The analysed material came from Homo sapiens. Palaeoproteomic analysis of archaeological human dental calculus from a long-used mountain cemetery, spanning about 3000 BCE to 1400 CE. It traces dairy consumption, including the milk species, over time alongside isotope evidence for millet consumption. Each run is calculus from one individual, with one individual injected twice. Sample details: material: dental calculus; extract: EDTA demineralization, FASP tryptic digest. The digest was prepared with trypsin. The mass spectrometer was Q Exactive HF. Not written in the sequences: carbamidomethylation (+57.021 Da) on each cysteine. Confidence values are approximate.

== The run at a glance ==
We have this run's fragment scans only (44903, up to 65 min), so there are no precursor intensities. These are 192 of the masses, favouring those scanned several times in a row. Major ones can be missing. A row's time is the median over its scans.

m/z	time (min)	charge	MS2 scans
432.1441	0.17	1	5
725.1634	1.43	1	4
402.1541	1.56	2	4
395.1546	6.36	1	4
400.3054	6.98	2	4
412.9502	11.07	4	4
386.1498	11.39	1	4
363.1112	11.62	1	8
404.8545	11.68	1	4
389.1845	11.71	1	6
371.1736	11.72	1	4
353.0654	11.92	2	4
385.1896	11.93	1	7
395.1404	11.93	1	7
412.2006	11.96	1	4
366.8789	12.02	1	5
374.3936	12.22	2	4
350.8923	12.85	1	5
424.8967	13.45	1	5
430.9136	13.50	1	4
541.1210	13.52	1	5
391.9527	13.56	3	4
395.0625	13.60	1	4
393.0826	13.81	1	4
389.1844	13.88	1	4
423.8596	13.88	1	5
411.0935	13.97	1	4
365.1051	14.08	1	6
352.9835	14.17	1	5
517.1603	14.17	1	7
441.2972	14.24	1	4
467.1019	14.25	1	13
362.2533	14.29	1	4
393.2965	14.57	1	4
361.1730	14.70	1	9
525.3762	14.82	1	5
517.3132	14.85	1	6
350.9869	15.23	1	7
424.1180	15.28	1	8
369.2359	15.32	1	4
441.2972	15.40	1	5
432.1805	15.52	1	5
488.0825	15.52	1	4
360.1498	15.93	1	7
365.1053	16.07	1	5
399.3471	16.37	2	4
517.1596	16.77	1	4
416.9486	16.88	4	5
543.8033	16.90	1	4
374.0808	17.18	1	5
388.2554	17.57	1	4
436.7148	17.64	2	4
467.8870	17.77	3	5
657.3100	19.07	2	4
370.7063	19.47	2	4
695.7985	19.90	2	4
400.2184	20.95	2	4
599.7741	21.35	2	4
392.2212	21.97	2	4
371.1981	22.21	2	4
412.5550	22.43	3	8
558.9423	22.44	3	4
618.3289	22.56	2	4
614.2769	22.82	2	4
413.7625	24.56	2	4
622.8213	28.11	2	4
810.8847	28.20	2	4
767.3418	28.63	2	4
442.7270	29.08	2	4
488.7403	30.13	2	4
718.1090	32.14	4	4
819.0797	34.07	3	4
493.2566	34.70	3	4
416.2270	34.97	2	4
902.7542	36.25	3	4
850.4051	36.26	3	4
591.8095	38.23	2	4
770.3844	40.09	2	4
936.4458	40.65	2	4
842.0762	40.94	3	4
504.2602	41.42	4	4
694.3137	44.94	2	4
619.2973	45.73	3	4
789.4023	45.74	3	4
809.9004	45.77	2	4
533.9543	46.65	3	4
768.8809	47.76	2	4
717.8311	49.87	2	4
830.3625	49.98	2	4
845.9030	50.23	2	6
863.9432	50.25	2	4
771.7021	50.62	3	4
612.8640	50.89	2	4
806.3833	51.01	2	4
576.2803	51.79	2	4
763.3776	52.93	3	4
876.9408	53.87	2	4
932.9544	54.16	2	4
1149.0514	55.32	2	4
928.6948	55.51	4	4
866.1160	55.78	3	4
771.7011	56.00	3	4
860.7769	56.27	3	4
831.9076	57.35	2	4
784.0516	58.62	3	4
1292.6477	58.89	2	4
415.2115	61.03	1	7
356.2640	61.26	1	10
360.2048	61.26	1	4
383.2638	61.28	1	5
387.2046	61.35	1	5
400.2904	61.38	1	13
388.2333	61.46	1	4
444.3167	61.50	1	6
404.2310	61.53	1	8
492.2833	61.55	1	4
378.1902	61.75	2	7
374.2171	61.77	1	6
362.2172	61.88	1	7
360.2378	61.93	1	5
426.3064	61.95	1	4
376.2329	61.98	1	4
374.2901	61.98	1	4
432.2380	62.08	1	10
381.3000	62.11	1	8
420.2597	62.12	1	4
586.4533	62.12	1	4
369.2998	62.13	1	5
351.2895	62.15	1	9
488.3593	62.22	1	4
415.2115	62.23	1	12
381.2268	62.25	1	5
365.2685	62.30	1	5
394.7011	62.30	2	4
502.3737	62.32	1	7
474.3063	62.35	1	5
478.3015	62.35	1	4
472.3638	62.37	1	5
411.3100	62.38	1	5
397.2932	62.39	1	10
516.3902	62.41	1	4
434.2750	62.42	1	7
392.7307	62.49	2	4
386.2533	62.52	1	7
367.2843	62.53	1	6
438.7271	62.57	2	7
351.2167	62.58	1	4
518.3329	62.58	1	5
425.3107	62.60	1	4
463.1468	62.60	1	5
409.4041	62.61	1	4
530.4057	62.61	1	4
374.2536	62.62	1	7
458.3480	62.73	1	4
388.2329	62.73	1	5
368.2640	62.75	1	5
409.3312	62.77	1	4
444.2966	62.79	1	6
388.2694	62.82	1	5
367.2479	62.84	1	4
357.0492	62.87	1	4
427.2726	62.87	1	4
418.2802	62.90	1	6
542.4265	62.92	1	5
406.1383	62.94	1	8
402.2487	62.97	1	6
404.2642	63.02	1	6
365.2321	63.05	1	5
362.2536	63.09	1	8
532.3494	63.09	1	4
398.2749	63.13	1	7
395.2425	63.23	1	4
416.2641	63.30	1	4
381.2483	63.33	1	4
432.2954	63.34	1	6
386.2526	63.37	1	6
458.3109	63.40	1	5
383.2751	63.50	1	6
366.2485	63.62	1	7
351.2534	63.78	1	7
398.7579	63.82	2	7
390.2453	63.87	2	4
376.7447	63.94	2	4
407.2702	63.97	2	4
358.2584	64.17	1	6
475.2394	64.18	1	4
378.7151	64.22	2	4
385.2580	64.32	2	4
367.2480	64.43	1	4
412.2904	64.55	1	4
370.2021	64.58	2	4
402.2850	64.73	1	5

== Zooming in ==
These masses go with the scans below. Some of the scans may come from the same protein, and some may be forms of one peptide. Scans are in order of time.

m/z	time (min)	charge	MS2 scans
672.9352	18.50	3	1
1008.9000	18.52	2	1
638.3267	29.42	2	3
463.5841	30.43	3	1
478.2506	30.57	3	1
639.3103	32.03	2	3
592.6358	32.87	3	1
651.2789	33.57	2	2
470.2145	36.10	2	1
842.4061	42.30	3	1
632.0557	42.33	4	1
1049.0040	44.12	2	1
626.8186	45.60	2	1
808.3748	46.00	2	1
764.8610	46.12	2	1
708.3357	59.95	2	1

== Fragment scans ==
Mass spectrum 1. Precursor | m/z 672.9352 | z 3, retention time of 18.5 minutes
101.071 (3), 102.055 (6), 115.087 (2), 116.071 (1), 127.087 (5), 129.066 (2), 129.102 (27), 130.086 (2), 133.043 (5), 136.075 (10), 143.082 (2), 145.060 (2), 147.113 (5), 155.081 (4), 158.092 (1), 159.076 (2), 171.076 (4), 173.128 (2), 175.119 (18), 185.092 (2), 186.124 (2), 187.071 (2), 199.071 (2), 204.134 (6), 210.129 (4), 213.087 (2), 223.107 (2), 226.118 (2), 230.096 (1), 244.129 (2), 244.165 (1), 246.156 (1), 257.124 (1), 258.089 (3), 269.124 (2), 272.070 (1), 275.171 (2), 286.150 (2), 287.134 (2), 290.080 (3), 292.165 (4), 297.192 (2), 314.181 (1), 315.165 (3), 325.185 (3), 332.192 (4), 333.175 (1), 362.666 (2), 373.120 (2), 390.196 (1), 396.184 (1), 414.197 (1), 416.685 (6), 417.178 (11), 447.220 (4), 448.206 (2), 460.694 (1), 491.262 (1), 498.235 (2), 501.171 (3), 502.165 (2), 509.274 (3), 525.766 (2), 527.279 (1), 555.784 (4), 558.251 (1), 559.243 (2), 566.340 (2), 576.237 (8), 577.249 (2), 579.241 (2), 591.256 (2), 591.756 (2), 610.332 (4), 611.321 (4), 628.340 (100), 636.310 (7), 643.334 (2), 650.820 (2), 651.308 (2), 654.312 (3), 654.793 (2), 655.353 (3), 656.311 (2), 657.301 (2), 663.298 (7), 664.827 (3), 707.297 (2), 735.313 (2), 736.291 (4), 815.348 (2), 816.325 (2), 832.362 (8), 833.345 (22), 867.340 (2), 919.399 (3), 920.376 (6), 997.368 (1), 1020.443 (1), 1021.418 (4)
Peaks accounted for:
  147.113 y1
  204.134 y2
  332.192 y3
  447.220 y4
  736.291 y6
  833.345 y7
  417.178 y7^2+
  920.376 y8
  460.694 y8^2+
  1021.418 y9
  292.165 b2
  579.241 b5
  707.297 b6
  129.102 y1-H2O
  130.086 y1-NH3
  186.124 y2-H2O
  314.181 y3-H2O
  315.165 y3-NH3
  816.325 y7-NH3
  101.071 imm Q
  102.055 imm E
  133.043 imm C(cam)
  136.075 imm Y
Proposed sequence: YKDGDQCETSPCQ[+0.9840]N[+0.9840]QGK
Estimated confidence: 80%
Not ruled out: YKDGDQCETSPCQ[+0.9840]NQ[+0.9840]GK, 10%; YKDGDQCETSPCQN[+0.9840]Q[+0.9840]GK, 5%

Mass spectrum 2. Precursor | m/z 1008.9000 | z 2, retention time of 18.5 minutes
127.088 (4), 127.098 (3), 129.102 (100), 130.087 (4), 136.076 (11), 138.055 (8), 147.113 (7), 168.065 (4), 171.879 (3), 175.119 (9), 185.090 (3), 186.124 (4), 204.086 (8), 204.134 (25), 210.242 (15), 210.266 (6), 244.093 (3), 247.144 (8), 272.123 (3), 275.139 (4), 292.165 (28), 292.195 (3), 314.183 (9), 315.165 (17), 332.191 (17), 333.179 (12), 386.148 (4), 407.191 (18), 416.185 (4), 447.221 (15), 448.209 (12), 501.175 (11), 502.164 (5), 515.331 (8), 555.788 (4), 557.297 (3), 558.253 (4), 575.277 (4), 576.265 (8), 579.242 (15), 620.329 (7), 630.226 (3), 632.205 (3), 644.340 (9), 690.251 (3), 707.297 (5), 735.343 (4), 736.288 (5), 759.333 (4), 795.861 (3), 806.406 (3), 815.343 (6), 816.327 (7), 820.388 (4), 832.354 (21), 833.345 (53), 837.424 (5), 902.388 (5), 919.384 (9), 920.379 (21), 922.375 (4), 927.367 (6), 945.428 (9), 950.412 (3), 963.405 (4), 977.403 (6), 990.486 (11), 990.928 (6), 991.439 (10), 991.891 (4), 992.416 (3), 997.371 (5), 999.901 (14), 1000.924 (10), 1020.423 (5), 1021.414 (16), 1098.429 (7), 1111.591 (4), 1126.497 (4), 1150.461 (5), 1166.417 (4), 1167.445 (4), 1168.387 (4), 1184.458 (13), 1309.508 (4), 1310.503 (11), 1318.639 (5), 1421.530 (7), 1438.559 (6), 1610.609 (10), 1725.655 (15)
Peaks accounted for:
  147.113 y1
  204.134 y2
  332.191 y3
  447.221 y4
  576.265 y5
  736.288 y6
  833.345 y7
  920.379 y8
  1021.414 y9
  1150.461 y10
  1310.503 y11
  1438.559 y12
  1610.609 y14
  1725.655 y15
  927.367 y16^2+
  292.165 b2
  407.191 b3
  579.242 b5
  707.297 b6
  1184.458 b10
  129.102 y1-H2O
  130.087 y1-NH3
  186.124 y2-H2O
  314.183 y3-H2O
  315.165 y3-NH3
  816.327 y7-NH3
  1421.530 y12-NH3
  275.139 b2-NH3
  1167.445 b10-NH3
  999.901 precursor-H2O^2+
  244.093 int(DQ)
  136.076 imm Y
Proposed sequence: YKDGDQCETSPCQ[+0.9840]N[+0.9840]QGK
Estimated confidence: 90%

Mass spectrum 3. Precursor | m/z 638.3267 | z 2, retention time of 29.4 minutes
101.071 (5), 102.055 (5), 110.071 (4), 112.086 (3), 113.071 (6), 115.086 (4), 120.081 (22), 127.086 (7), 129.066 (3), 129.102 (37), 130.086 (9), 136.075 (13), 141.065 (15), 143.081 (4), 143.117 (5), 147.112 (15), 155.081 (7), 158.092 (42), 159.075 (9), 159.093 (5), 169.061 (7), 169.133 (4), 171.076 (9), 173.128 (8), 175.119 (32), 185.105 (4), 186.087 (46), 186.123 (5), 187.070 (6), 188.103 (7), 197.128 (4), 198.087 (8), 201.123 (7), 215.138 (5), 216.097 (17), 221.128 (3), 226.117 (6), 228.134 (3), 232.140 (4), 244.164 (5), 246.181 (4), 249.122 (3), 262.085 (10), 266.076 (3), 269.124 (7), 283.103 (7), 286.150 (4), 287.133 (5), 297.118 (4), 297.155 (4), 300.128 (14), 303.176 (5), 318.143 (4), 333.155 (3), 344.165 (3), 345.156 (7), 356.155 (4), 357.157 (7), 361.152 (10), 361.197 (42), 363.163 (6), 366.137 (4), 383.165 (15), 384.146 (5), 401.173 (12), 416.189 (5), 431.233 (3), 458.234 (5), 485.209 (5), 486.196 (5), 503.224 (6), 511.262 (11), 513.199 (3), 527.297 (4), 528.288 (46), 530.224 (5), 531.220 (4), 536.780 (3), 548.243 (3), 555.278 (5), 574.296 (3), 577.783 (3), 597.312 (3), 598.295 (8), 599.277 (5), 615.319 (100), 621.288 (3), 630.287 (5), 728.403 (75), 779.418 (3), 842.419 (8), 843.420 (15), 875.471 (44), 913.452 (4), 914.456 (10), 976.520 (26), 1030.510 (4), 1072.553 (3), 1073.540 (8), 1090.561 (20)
Peaks accounted for:
  175.119 y1
  303.176 y2
  431.233 y3
  528.288 y4
  615.319 y5
  728.403 y6
  875.471 y7
  976.520 y8
  1090.561 y9
  186.087 b2
  300.128 b3
  401.173 b4
  548.243 b5
  286.150 y2-NH3
  511.262 y4-NH3
  597.312 y5-H2O
  598.295 y5-NH3
  1072.553 y9-H2O
  1073.540 y9-NH3
  536.780 y9-H2O^2+
  169.061 b2-NH3
  283.103 b3-NH3
  383.165 b4-H2O
  384.146 b4-NH3
  531.220 b5-NH3
  158.092 a2
  173.128 int(IS-CO)
  188.103 int(NT-CO)
  198.087 int(NT-H2O)
  201.123 int(IS)
  216.097 int(NT)
  221.128 int(TF-CO)
  226.117 int(PQ)
  249.122 int(TF)
  269.124 int(ANT-H2O)
  287.133 int(ANT)
  345.156 int(NTF-H2O)
  363.163 int(NTF)
  101.071 imm Q
  112.086 imm R-NH3
  120.081 imm F
Proposed sequence: NANTFISPQQR
Estimated confidence: 99%

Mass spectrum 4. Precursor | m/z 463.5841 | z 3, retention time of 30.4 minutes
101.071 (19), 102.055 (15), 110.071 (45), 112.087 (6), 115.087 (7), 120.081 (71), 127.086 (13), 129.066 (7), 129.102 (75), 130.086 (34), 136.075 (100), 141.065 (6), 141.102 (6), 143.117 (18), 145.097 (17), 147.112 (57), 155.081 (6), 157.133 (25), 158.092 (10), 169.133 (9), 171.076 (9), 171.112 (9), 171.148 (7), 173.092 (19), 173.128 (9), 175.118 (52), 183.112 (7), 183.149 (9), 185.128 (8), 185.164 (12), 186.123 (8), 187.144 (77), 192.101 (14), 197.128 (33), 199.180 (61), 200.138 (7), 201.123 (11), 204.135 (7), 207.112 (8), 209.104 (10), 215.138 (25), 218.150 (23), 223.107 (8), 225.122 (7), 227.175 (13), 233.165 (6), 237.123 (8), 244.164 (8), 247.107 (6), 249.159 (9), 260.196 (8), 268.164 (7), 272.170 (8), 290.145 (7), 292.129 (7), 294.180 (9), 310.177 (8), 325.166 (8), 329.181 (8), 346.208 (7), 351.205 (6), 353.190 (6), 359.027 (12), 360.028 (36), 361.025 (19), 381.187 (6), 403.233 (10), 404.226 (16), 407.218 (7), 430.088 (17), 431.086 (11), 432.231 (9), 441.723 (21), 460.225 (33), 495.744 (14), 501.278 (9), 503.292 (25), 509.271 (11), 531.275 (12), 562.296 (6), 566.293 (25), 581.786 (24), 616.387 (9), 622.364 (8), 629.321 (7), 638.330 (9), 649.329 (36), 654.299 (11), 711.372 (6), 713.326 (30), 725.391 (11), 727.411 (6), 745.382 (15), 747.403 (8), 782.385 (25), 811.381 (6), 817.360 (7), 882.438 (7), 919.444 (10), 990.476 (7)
Peaks accounted for:
  147.112 y1
  218.150 y2
  346.208 y3
  509.271 y4
  782.385 y6
  919.444 y7
  460.225 y7^2+
  990.476 y8
  495.744 y8^2+
  581.786 y10^2+
  638.330 y11^2+
  227.175 b2
  129.102 y1-H2O
  130.086 y1-NH3
  200.138 y2-H2O
  201.123 y2-NH3
  329.181 y3-NH3
  629.321 y11-H2O^2+
  199.180 a2
  381.187 int(TAAH)
  101.071 imm Q
  110.071 imm H
  136.075 imm Y
Proposed sequence: ILTAAHCLYQAK
Estimated confidence: 99%

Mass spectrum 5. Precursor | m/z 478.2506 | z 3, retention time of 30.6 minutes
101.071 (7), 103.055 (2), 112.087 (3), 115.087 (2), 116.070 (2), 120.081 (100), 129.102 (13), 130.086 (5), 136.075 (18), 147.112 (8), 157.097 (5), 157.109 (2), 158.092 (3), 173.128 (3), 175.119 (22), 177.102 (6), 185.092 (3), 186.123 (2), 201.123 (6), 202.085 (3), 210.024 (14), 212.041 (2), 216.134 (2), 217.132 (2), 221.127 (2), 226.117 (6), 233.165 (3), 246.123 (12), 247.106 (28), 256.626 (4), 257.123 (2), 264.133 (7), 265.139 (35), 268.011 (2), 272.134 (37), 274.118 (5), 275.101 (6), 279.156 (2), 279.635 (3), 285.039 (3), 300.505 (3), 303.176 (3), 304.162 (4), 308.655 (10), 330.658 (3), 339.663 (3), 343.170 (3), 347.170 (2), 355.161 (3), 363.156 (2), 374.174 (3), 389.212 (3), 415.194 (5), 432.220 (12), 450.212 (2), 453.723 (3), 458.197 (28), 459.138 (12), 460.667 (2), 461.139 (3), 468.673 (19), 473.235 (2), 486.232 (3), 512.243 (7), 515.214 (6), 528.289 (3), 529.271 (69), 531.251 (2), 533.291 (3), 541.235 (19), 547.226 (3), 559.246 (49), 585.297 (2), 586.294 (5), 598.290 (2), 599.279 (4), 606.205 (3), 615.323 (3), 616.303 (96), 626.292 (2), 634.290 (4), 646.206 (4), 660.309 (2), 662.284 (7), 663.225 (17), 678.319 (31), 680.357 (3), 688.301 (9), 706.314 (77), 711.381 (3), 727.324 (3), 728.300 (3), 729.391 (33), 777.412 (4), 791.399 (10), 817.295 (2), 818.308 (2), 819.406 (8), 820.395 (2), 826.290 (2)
Peaks accounted for:
  175.119 y1
  304.162 y2
  432.220 y3
  529.271 y4
  265.139 y4^2+
  616.303 y5
  308.655 y5^2+
  729.391 y6
  157.109 y1-H2O
  158.092 y1-NH3
  415.194 y3-NH3
  512.243 y4-NH3
  256.626 y4-NH3^2+
  598.290 y5-H2O
  599.279 y5-NH3
  711.381 y6-H2O
  355.161 int(PQQ[+0.9840])
  101.071 imm Q
  112.087 imm R-NH3
  120.081 imm F
Proposed sequence: RNANTFISPQQ[+0.9840]R
Estimated confidence: 75%
Not ruled out: RNANTFISPQ[+0.9840]QR, 20%

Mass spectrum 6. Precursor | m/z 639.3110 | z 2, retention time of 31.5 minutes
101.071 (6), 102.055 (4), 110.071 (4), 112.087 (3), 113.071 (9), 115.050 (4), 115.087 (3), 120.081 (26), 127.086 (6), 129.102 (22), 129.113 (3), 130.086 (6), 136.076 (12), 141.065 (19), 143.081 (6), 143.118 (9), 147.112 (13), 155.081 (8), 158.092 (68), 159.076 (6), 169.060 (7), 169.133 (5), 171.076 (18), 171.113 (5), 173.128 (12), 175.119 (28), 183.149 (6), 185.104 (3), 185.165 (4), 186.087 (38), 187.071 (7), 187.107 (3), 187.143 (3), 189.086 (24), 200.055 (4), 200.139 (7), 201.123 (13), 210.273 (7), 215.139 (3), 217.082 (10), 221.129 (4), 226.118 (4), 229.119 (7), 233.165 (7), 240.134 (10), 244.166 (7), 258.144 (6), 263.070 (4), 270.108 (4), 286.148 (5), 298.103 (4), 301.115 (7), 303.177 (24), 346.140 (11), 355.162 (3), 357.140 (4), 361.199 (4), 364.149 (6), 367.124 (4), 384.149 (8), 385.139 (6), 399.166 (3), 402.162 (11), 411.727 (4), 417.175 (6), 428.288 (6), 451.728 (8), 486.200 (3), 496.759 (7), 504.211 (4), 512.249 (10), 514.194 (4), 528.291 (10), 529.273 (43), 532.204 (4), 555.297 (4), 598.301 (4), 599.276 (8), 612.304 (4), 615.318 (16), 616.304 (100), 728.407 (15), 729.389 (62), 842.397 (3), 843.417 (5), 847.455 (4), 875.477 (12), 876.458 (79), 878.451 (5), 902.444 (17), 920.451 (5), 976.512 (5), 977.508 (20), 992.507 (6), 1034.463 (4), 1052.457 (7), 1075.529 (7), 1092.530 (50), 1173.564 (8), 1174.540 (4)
Against scan 3, the neutral mass is about 1.97 Da heavier. Shared peaks include that scan's b2, y1 and y2. Shifted by that mass: that scan's y9 to 1092.530.
Peaks accounted for:
  175.119 y1
  303.177 y2
  529.273 y4
  616.304 y5
  729.389 y6
  876.458 y7
  977.508 y8
  1092.530 y9
  186.087 b2
  301.115 b3
  402.162 b4
  286.148 y2-NH3
  512.249 y4-NH3
  599.276 y5-NH3
  169.060 b2-NH3
  384.149 b4-H2O
  385.139 b4-NH3
  532.204 b5-NH3
  158.092 a2
  159.076 int(AN[+0.9840]-CO)
  173.128 int(IS-CO)
  187.071 int(AN[+0.9840])
  189.086 int(N[+0.9840]T-CO)
  201.123 int(IS)
  217.082 int(N[+0.9840]T)
  346.140 int(N[+0.9840]TF-H2O)
  355.162 int(PQ[+0.9840]Q)
  364.149 int(N[+0.9840]TF)
  101.071 imm Q
  112.087 imm R-NH3
  120.081 imm F
  129.113 imm R
Proposed sequence: NAN[+0.9840]TFISPQ[+0.9840]QR
Estimated confidence: 95%

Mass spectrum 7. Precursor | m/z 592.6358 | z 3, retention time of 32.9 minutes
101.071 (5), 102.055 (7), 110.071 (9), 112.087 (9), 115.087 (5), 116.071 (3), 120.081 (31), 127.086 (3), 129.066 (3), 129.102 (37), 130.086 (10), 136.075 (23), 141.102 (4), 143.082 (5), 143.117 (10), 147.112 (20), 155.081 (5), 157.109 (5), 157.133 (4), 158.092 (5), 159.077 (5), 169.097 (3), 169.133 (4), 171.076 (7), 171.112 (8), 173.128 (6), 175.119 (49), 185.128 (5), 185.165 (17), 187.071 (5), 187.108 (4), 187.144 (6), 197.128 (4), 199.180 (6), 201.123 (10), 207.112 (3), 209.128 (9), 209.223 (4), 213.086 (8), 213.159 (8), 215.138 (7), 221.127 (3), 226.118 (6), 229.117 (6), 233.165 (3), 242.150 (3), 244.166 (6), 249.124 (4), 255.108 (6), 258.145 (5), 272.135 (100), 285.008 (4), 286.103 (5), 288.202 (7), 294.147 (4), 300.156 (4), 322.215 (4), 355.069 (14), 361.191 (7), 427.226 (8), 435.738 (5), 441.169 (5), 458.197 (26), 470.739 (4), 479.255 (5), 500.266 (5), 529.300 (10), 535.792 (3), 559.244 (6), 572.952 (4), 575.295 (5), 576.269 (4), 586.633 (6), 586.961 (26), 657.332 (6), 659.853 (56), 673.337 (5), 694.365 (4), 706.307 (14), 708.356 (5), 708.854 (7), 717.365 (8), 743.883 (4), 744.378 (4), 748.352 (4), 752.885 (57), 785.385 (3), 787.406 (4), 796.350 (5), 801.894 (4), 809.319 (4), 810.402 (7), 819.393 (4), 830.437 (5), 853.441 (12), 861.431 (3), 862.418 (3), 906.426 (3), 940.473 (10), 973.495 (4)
Peaks accounted for:
  175.119 y1
  435.738 y6^2+
  479.255 y7^2+
  535.792 y8^2+
  659.853 y10^2+
  717.365 y11^2+
  752.885 y12^2+
  810.402 y13^2+
  272.135 b2
  458.197 b4
  559.244 b5
  706.307 b6
  819.393 b7
  906.426 b8
  708.356 b12^2+
  157.109 y1-H2O
  158.092 y1-NH3
  500.266 y3-NH3
  853.441 y6-NH3
  427.226 y6-NH3^2+
  940.473 y7-NH3
  470.739 y7-NH3^2+
  708.854 y11-NH3^2+
  743.883 y12-H2O^2+
  744.378 y12-NH3^2+
  801.894 y13-NH3^2+
  255.108 b2-NH3
  441.169 b4-NH3
  586.633 precursor-H2O^3+
  586.961 precursor-NH3^3+
  159.077 int(N[+0.9840]A-CO)
  173.128 int(IS-CO)
  187.071 int(N[+0.9840]A)
  201.123 int(IS)
  221.127 int(TF-CO)
  226.118 int(PQ)
  249.124 int(TF)
  101.071 imm Q
  112.087 imm R-NH3
  120.081 imm F
Proposed sequence: RN[+0.9840]AN[+0.9840]TFISPQQRWR
Estimated confidence: 99%

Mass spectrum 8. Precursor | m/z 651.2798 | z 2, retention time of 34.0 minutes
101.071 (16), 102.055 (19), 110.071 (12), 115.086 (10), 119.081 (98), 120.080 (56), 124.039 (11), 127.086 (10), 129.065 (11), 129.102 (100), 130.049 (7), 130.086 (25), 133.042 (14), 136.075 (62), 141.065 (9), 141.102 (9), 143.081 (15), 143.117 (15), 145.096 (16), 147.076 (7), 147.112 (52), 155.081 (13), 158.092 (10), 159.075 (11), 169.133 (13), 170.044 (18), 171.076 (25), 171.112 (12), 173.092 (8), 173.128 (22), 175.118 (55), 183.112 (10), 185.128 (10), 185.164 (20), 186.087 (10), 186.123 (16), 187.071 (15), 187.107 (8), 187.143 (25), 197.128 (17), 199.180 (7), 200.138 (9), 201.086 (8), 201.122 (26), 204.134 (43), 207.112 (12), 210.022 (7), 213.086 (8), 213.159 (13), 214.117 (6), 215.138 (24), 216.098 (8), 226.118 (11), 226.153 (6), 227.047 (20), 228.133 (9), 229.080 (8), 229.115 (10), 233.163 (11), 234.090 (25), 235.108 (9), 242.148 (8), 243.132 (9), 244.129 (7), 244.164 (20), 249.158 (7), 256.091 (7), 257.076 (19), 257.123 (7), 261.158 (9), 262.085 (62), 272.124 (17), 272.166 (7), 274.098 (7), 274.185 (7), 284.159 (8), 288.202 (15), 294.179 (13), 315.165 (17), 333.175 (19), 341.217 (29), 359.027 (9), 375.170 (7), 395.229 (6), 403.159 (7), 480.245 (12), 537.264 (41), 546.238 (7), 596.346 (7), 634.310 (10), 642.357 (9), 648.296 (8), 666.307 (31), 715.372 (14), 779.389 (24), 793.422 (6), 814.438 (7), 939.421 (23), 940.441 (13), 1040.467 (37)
Peaks accounted for:
  147.112 y1
  204.134 y2
  333.175 y3
  480.245 y4
  537.264 y5
  666.307 y6
  779.389 y7
  939.421 y8
  1040.467 y9
  262.085 b2
  129.102 y1-H2O
  130.086 y1-NH3
  186.123 y2-H2O
  187.107 y2-NH3
  315.165 y3-H2O
  648.296 y6-H2O
  234.090 a2
  375.170 int(TCL)
  102.055 imm E
  120.080 imm F
  133.042 imm C(cam)
Proposed sequence: TCTCLEGFEGK
Estimated confidence: 99%

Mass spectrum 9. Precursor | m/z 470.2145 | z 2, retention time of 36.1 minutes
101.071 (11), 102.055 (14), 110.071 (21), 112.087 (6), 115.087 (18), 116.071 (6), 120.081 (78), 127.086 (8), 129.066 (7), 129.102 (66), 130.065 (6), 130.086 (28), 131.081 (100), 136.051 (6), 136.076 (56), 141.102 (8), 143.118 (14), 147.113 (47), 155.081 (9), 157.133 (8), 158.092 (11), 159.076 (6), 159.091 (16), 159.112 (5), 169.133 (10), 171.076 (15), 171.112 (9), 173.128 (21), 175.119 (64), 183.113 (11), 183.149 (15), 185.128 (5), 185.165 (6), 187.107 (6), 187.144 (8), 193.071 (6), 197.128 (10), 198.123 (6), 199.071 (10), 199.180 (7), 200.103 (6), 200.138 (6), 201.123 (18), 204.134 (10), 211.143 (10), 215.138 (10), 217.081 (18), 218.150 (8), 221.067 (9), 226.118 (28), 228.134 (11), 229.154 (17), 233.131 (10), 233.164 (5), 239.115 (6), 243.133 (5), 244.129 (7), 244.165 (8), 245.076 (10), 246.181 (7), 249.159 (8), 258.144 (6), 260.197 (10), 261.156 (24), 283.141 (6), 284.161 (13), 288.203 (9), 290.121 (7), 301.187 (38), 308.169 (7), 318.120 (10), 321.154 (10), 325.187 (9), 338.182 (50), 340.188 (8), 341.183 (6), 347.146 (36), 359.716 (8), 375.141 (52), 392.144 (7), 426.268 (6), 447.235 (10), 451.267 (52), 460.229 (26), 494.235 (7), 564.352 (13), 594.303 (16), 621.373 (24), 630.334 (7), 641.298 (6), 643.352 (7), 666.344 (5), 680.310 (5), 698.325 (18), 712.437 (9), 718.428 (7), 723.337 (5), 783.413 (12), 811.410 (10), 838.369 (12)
Peaks accounted for:
  147.113 y1
  261.156 y2
  447.235 y3
  594.303 y4
  723.337 y5
  838.369 y6
  217.081 b2
  129.102 y1-H2O
  130.086 y1-NH3
  244.129 y2-NH3
  199.071 b2-H2O
  102.055 imm E
  120.081 imm F
  159.091 imm W
Proposed sequence: TN[+0.9840]EFWNK
Estimated confidence: 95%

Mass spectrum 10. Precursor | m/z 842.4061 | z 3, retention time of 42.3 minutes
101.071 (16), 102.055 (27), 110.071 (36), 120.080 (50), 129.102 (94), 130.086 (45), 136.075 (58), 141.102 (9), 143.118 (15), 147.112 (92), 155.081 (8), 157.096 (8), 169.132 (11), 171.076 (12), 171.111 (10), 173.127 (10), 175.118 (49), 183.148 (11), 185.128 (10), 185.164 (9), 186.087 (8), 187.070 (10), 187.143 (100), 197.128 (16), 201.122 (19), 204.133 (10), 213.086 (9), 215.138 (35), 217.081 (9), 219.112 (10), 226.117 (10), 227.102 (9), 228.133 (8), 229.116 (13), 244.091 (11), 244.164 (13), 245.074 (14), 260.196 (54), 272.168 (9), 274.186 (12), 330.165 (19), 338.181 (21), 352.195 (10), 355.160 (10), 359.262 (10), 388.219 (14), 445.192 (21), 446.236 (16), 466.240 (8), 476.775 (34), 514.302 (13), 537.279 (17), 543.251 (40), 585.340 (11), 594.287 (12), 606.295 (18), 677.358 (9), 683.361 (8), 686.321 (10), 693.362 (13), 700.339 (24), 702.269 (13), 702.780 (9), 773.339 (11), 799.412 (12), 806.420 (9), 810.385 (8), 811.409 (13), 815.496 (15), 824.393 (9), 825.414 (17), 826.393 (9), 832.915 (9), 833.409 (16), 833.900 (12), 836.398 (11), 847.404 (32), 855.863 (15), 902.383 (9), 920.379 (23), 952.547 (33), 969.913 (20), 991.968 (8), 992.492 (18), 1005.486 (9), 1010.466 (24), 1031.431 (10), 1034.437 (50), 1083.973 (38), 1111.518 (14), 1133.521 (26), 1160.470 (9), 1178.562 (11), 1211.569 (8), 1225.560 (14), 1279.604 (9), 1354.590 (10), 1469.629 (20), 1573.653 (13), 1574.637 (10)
Peaks accounted for:
  147.112 y1
  260.196 y2
  359.262 y3
  815.496 y7
  952.547 y8
  476.775 y8^2+
  683.361 y13^2+
  991.968 y18^2+
  157.096 b2
  543.251 b5
  773.339 b7
  902.383 b8
  1031.431 b9
  1160.470 b10
  702.269 b13^2+
  1573.653 b15
  855.863 b16^2+
  920.379 b17^2+
  969.913 b18^2+
  1034.437 b19^2+
  1083.973 b20^2+
  1133.521 b21^2+
  130.086 y1-NH3
  129.102 a2
  836.398 precursor-H2O^3+
  244.091 int(EGG)
  102.055 imm E
  110.071 imm H
Proposed sequence: VGDRN[+0.9840]TEQ[+0.9840]EEGGEAVHEVEVVIK
Estimated confidence: 98%

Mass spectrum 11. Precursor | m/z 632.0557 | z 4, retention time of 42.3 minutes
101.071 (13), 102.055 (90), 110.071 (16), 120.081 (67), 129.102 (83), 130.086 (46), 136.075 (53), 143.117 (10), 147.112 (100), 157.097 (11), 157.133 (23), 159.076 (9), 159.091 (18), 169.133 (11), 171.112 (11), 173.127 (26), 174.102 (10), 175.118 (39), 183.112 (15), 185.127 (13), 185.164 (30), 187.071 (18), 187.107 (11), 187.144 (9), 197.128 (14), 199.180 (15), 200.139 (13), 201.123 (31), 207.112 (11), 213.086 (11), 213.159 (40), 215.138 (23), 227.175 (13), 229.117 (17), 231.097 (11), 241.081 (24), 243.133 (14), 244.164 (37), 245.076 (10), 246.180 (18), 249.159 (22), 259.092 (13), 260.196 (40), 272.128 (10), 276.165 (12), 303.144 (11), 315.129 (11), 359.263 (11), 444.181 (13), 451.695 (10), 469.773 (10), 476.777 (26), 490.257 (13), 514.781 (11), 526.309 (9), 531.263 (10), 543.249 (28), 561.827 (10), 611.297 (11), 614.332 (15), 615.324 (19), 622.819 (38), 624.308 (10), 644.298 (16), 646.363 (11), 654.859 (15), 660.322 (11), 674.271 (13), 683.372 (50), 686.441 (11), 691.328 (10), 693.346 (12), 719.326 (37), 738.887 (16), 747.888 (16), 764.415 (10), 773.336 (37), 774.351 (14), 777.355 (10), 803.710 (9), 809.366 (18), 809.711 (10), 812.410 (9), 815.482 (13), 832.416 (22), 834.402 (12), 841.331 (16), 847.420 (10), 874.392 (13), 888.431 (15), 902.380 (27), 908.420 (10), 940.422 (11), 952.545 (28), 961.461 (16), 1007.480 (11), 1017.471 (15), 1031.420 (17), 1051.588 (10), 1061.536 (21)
The same neutral mass as scan 10, at another charge and at about the same time. Shared peaks include scan 10's b9, y1, y2, y3, y7, y8, y8^2+ and y13^2+.
Peaks accounted for:
  147.112 y1
  260.196 y2
  359.263 y3
  686.441 y6
  815.482 y7
  952.545 y8
  476.777 y8^2+
  526.309 y9^2+
  561.827 y10^2+
  654.859 y12^2+
  683.372 y13^2+
  747.888 y14^2+
  812.410 y15^2+
  157.097 b2
  543.249 b5
  644.298 b6
  773.336 b7
  902.380 b8
  451.695 b8^2+
  1031.420 b9
  130.086 y1-NH3
  738.887 y14-H2O^2+
  129.102 a2
  874.392 a8
  315.129 int(GGEA)
  444.181 int(GDRN[+0.9840])
  102.055 imm E
  110.071 imm H
Proposed sequence: VGDRN[+0.9840]TEQ[+0.9840]EEGGEAVHEVEVVIK
Estimated confidence: 95%

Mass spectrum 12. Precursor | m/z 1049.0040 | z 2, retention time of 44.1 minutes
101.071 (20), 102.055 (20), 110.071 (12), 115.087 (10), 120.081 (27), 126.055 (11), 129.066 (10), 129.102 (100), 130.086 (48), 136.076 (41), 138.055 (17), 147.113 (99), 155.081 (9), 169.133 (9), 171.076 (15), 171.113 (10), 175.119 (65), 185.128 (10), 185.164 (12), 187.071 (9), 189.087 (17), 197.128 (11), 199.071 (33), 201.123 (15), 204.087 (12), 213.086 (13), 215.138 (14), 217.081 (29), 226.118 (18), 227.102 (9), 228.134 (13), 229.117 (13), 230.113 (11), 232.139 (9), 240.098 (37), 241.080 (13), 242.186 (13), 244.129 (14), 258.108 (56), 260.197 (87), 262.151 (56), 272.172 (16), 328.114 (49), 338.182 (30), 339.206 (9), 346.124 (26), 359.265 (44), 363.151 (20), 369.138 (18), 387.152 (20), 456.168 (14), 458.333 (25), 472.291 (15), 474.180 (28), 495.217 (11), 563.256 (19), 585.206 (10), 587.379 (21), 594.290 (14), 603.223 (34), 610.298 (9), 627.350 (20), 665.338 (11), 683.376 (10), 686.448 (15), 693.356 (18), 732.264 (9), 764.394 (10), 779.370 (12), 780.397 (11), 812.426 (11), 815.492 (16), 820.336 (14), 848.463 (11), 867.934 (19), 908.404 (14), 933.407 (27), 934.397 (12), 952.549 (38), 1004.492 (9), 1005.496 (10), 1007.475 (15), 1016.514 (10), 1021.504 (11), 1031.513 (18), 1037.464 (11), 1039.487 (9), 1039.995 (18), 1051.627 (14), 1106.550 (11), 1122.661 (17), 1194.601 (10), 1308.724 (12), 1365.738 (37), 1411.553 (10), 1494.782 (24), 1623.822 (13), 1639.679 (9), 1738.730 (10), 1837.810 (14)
Relative to scan 11, the neutral mass is about 428.20 Da lighter. Shared peaks include scan 11's y1, y2, y3, y6, y7, y8, y13^2+ and y15^2+. Shifted by that mass: scan 11's b8 to 474.180 (b4 here), b9 to 603.223 (b5 here).
Peaks accounted for:
  147.113 y1
  260.197 y2
  359.265 y3
  458.333 y4
  587.379 y5
  686.448 y6
  815.492 y7
  952.549 y8
  1051.627 y9
  1122.661 y10
  1308.724 y12
  1365.738 y13
  683.376 y13^2+
  1494.782 y14
  1623.822 y15
  812.426 y15^2+
  217.081 b2
  346.124 b3
  474.180 b4
  603.223 b5
  732.264 b6
  1411.553 b13
  1639.679 b15
  820.336 b15^2+
  1738.730 b16
  1837.810 b17
  129.102 y1-H2O
  130.086 y1-NH3
  242.186 y2-H2O
  867.934 y16-NH3^2+
  199.071 b2-H2O
  328.114 b3-H2O
  456.168 b4-H2O
  585.206 b5-H2O
  189.087 a2
  1039.995 precursor-H2O^2+
  171.113 int(AV)
  187.071 int(EG)
  201.123 int(EV-CO)
  229.117 int(EV)
  230.113 int(EQ-CO)
  240.098 int(EQ-H2O)
  258.108 int(EQ)
  369.138 int(EQE-H2O)
  387.152 int(EQE)
  495.217 int(HEVE)
  101.071 imm Q
  102.055 imm E
  110.071 imm H
Proposed sequence: N[+0.9840]TEQEEGGEAVHEVEVVIK
Estimated confidence: 98%

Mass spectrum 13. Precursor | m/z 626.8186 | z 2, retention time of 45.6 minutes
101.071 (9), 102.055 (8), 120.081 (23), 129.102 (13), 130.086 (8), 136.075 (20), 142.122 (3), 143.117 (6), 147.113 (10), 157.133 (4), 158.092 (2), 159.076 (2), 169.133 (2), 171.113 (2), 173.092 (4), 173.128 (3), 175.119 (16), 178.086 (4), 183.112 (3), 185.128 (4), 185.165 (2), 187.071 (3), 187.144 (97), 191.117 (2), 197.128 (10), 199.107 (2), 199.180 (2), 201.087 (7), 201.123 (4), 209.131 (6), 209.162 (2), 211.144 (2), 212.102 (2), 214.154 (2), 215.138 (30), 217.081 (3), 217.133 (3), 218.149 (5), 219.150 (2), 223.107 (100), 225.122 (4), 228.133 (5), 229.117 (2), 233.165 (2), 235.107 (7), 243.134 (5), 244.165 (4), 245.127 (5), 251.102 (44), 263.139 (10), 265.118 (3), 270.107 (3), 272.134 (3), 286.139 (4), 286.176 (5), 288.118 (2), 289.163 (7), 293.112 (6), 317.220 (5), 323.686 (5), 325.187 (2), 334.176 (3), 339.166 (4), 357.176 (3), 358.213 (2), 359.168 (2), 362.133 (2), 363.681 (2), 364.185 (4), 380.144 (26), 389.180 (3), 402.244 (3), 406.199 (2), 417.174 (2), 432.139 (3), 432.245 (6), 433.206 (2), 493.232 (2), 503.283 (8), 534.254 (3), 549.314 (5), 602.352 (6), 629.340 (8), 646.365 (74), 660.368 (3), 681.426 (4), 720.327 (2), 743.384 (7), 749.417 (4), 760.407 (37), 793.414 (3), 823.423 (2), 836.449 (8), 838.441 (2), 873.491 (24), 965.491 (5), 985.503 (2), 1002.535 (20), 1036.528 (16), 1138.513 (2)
Peaks accounted for:
  175.119 y1
  289.163 y2
  402.244 y3
  549.314 y4
  646.365 y5
  323.686 y5^2+
  760.407 y6
  873.491 y7
  1002.535 y8
  251.102 b2
  380.144 b3
  493.232 b4
  158.092 y1-NH3
  272.134 y2-NH3
  629.340 y5-NH3
  743.384 y6-NH3
  985.503 y8-NH3
  362.133 b3-H2O
  223.107 a2
  212.102 int(NP)
  215.138 int(EL-CO)
  217.133 int(PF-CO)
  225.122 int(EL-H2O)
  228.133 int(LN)
  243.134 int(EL)
  245.127 int(PF)
  265.118 int(YE-CO)
  293.112 int(YE)
  325.187 int(LNP)
  339.166 int(ELN-H2O)
  357.176 int(ELN)
  358.213 int(PFI)
  359.168 int(NPF)
  406.199 int(YEL)
  102.055 imm E
  120.081 imm F
  136.075 imm Y
Proposed sequence: SYELNPFINR
Estimated confidence: 99%

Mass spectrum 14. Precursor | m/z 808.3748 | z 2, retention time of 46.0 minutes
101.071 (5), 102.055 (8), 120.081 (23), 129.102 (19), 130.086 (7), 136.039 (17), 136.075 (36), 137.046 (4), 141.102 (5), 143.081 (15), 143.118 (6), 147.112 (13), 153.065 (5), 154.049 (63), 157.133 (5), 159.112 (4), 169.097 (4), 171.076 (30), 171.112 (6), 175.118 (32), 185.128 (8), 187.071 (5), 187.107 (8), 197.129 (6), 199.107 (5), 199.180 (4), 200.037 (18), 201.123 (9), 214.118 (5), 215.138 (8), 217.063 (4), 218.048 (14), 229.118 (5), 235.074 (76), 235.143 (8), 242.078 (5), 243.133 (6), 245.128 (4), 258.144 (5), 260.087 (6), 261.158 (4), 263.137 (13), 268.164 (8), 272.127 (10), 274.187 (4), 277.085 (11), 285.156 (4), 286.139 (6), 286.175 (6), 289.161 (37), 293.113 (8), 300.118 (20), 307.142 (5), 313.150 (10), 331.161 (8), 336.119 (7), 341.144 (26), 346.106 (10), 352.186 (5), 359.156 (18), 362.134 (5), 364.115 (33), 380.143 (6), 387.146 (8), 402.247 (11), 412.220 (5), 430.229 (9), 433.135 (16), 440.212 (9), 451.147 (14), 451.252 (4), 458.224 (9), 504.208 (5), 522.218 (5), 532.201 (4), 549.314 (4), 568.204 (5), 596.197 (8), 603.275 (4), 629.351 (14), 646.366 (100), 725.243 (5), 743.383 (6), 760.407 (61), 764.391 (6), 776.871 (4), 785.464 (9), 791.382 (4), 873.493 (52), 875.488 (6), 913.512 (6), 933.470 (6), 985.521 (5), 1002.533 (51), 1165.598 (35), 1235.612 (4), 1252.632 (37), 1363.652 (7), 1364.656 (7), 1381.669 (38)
Relative to scan 13, this peptide measures about 363.11 Da heavier. The peaks in common include scan 13's y1, y2, y3, y4, y5, y6, y7 and y8.
Peaks accounted for:
  175.118 y1
  289.161 y2
  402.247 y3
  549.314 y4
  646.366 y5
  760.407 y6
  873.493 y7
  1002.533 y8
  1165.598 y9
  1252.632 y10
  1381.669 y11
  235.074 b2
  364.115 b3
  451.147 b4
  743.383 y6-NH3
  1235.612 y10-NH3
  1363.652 y11-H2O
  1364.656 y11-NH3
  171.076 b2-CH4SO
  217.063 b2-H2O
  300.118 b3-CH4SO
  346.106 b3-H2O
  433.135 b4-H2O
  596.197 b5-H2O
  725.243 b6-H2O
  336.119 a3
  215.138 int(EL-CO)
  243.133 int(EL)
  245.128 int(PF)
  261.158 int(FI)
  277.085 int(M[+15.9949]E)
  293.113 int(YE)
  362.134 int(ESY-H2O)
  380.143 int(ESY)
  102.055 imm E
  120.081 imm F
  136.075 imm Y
Proposed sequence: SM[+15.9949]ESYELNPFINR
Estimated confidence: 99%

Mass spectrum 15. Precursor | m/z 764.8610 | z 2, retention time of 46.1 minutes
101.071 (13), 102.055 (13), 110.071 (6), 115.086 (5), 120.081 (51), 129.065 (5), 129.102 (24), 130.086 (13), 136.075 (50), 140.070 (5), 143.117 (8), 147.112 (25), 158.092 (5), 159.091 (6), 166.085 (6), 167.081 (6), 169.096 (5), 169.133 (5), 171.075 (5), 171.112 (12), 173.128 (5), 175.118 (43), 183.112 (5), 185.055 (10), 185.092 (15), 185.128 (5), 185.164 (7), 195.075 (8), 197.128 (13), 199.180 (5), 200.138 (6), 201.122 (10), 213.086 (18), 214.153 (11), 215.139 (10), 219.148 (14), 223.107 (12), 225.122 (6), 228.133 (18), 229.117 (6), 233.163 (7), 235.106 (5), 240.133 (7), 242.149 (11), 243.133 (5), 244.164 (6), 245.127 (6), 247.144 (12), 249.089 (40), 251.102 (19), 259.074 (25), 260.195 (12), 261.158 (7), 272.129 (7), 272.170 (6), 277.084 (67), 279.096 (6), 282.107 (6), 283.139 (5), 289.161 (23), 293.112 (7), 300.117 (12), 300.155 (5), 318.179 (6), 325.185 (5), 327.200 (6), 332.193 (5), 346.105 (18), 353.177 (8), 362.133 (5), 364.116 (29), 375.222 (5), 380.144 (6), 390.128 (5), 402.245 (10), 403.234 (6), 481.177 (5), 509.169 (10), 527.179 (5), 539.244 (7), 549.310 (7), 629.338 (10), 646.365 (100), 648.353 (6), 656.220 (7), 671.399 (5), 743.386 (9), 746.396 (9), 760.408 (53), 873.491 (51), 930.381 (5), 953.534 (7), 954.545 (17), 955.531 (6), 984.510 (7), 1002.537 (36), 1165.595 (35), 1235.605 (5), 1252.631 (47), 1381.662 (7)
Compared with scan 14, this peptide measures about 87.03 Da lighter. Recurring here: scan 14's y4, y5, y6, y7, y8, y9, y10 and y11. Shifted by that mass: scan 14's b3 to 277.084 (b2 here), b4 to 364.116 (b3 here).
Peaks accounted for:
  175.118 y1
  289.161 y2
  402.245 y3
  549.310 y4
  646.365 y5
  760.408 y6
  873.491 y7
  1002.537 y8
  1165.595 y9
  1252.631 y10
  1381.662 y11
  277.084 b2
  364.116 b3
  527.179 b4
  656.220 b5
  158.092 y1-NH3
  629.338 y5-NH3
  743.386 y6-NH3
  1235.605 y10-NH3
  213.086 b2-CH4SO
  259.074 b2-H2O
  300.117 b3-CH4SO
  346.105 b3-H2O
  509.169 b4-H2O
  249.089 a2
  200.138 int(LN-CO)
  215.139 int(EL-CO)
  223.107 int(SY-CO)
  225.122 int(EL-H2O)
  228.133 int(LN)
  233.163 int(FI-CO)
  243.133 int(EL)
  245.127 int(PF)
  251.102 int(SY)
  261.158 int(FI)
  293.112 int(YE)
  325.185 int(LNP)
  362.133 int(ESY-H2O)
  380.144 int(ESY)
  102.055 imm E
  120.081 imm F
  136.075 imm Y
Proposed sequence: M[+15.9949]ESYELNPFINR
Estimated confidence: 99%

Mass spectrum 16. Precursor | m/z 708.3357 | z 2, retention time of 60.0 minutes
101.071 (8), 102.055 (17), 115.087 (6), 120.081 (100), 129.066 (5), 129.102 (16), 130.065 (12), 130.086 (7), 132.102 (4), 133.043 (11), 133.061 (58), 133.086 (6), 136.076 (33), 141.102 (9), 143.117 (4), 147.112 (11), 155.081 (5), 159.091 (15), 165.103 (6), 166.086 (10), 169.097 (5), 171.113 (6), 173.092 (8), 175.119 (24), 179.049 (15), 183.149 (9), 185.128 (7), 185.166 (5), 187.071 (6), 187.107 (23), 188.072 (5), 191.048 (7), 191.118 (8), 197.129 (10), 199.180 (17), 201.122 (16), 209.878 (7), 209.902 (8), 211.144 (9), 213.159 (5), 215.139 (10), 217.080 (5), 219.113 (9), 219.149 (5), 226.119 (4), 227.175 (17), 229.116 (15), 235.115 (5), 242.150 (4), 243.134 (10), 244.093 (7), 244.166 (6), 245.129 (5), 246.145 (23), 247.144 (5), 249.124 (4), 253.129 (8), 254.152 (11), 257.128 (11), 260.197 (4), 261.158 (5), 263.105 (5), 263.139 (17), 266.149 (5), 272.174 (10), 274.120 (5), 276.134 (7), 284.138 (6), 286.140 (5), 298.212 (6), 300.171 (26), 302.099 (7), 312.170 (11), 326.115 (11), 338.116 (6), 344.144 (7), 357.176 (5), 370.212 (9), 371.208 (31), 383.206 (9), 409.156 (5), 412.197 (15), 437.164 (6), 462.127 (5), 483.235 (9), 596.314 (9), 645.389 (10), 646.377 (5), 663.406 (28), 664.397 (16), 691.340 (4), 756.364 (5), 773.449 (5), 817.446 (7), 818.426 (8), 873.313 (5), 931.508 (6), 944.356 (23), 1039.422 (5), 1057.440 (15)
Peaks accounted for:
  133.061 y1
  246.145 y2
  302.099 b3
  462.127 b4
  873.313 b7
  944.356 b8
  1057.440 b9
  229.116 y2-NH3
  1039.422 b9-H2O
  101.071 imm Q
  102.055 imm E
  133.043 imm C(cam)
  159.091 imm W
Proposed sequence: DGECPWQALLIN
Estimated confidence: 99%

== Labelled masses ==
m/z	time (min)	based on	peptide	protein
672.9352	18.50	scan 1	YKDGDQCETSPCQ[+0.9840]N[+0.9840]QGK (site uncertain)	F10
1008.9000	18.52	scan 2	YKDGDQCETSPCQ[+0.9840]N[+0.9840]QGK	F10
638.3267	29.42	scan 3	NANTFISPQQR	MGP
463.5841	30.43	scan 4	ILTAAHCLYQAK	F10
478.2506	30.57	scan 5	RNANTFISPQQ[+0.9840]R (site uncertain)	MGP
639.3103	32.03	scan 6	NAN[+0.9840]TFISPQ[+0.9840]QR	MGP
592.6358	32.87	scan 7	RN[+0.9840]AN[+0.9840]TFISPQQRWR	MGP
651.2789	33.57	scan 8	TCTCLEGFEGK	F10
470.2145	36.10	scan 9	TN[+0.9840]EFWNK	F10
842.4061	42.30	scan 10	VGDRN[+0.9840]TEQ[+0.9840]EEGGEAVHEVEVVIK	F10
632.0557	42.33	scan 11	VGDRN[+0.9840]TEQ[+0.9840]EEGGEAVHEVEVVIK	F10
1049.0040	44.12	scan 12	N[+0.9840]TEQEEGGEAVHEVEVVIK	F10
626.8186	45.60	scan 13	SYELNPFINR	MGP
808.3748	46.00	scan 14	SM[+15.9949]ESYELNPFINR	MGP
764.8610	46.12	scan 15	M[+15.9949]ESYELNPFINR	MGP
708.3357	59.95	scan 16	DGECPWQALLIN	F10

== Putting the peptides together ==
- Scans 1, 2, 4, 8, 9, 10, 11, 12 and 16: 7 peptides of Coagulation factor X (F10, P00742). These scans cover residues 77-100, 109-119, 243-254, 271-282 and 288-310 of its 488 residues.
- Scans 3, 5, 6, 7, 13, 14 and 15: 6 peptides of Matrix Gla protein (MGP, P08493). These scans cover residues 25-51 of its 103 residues.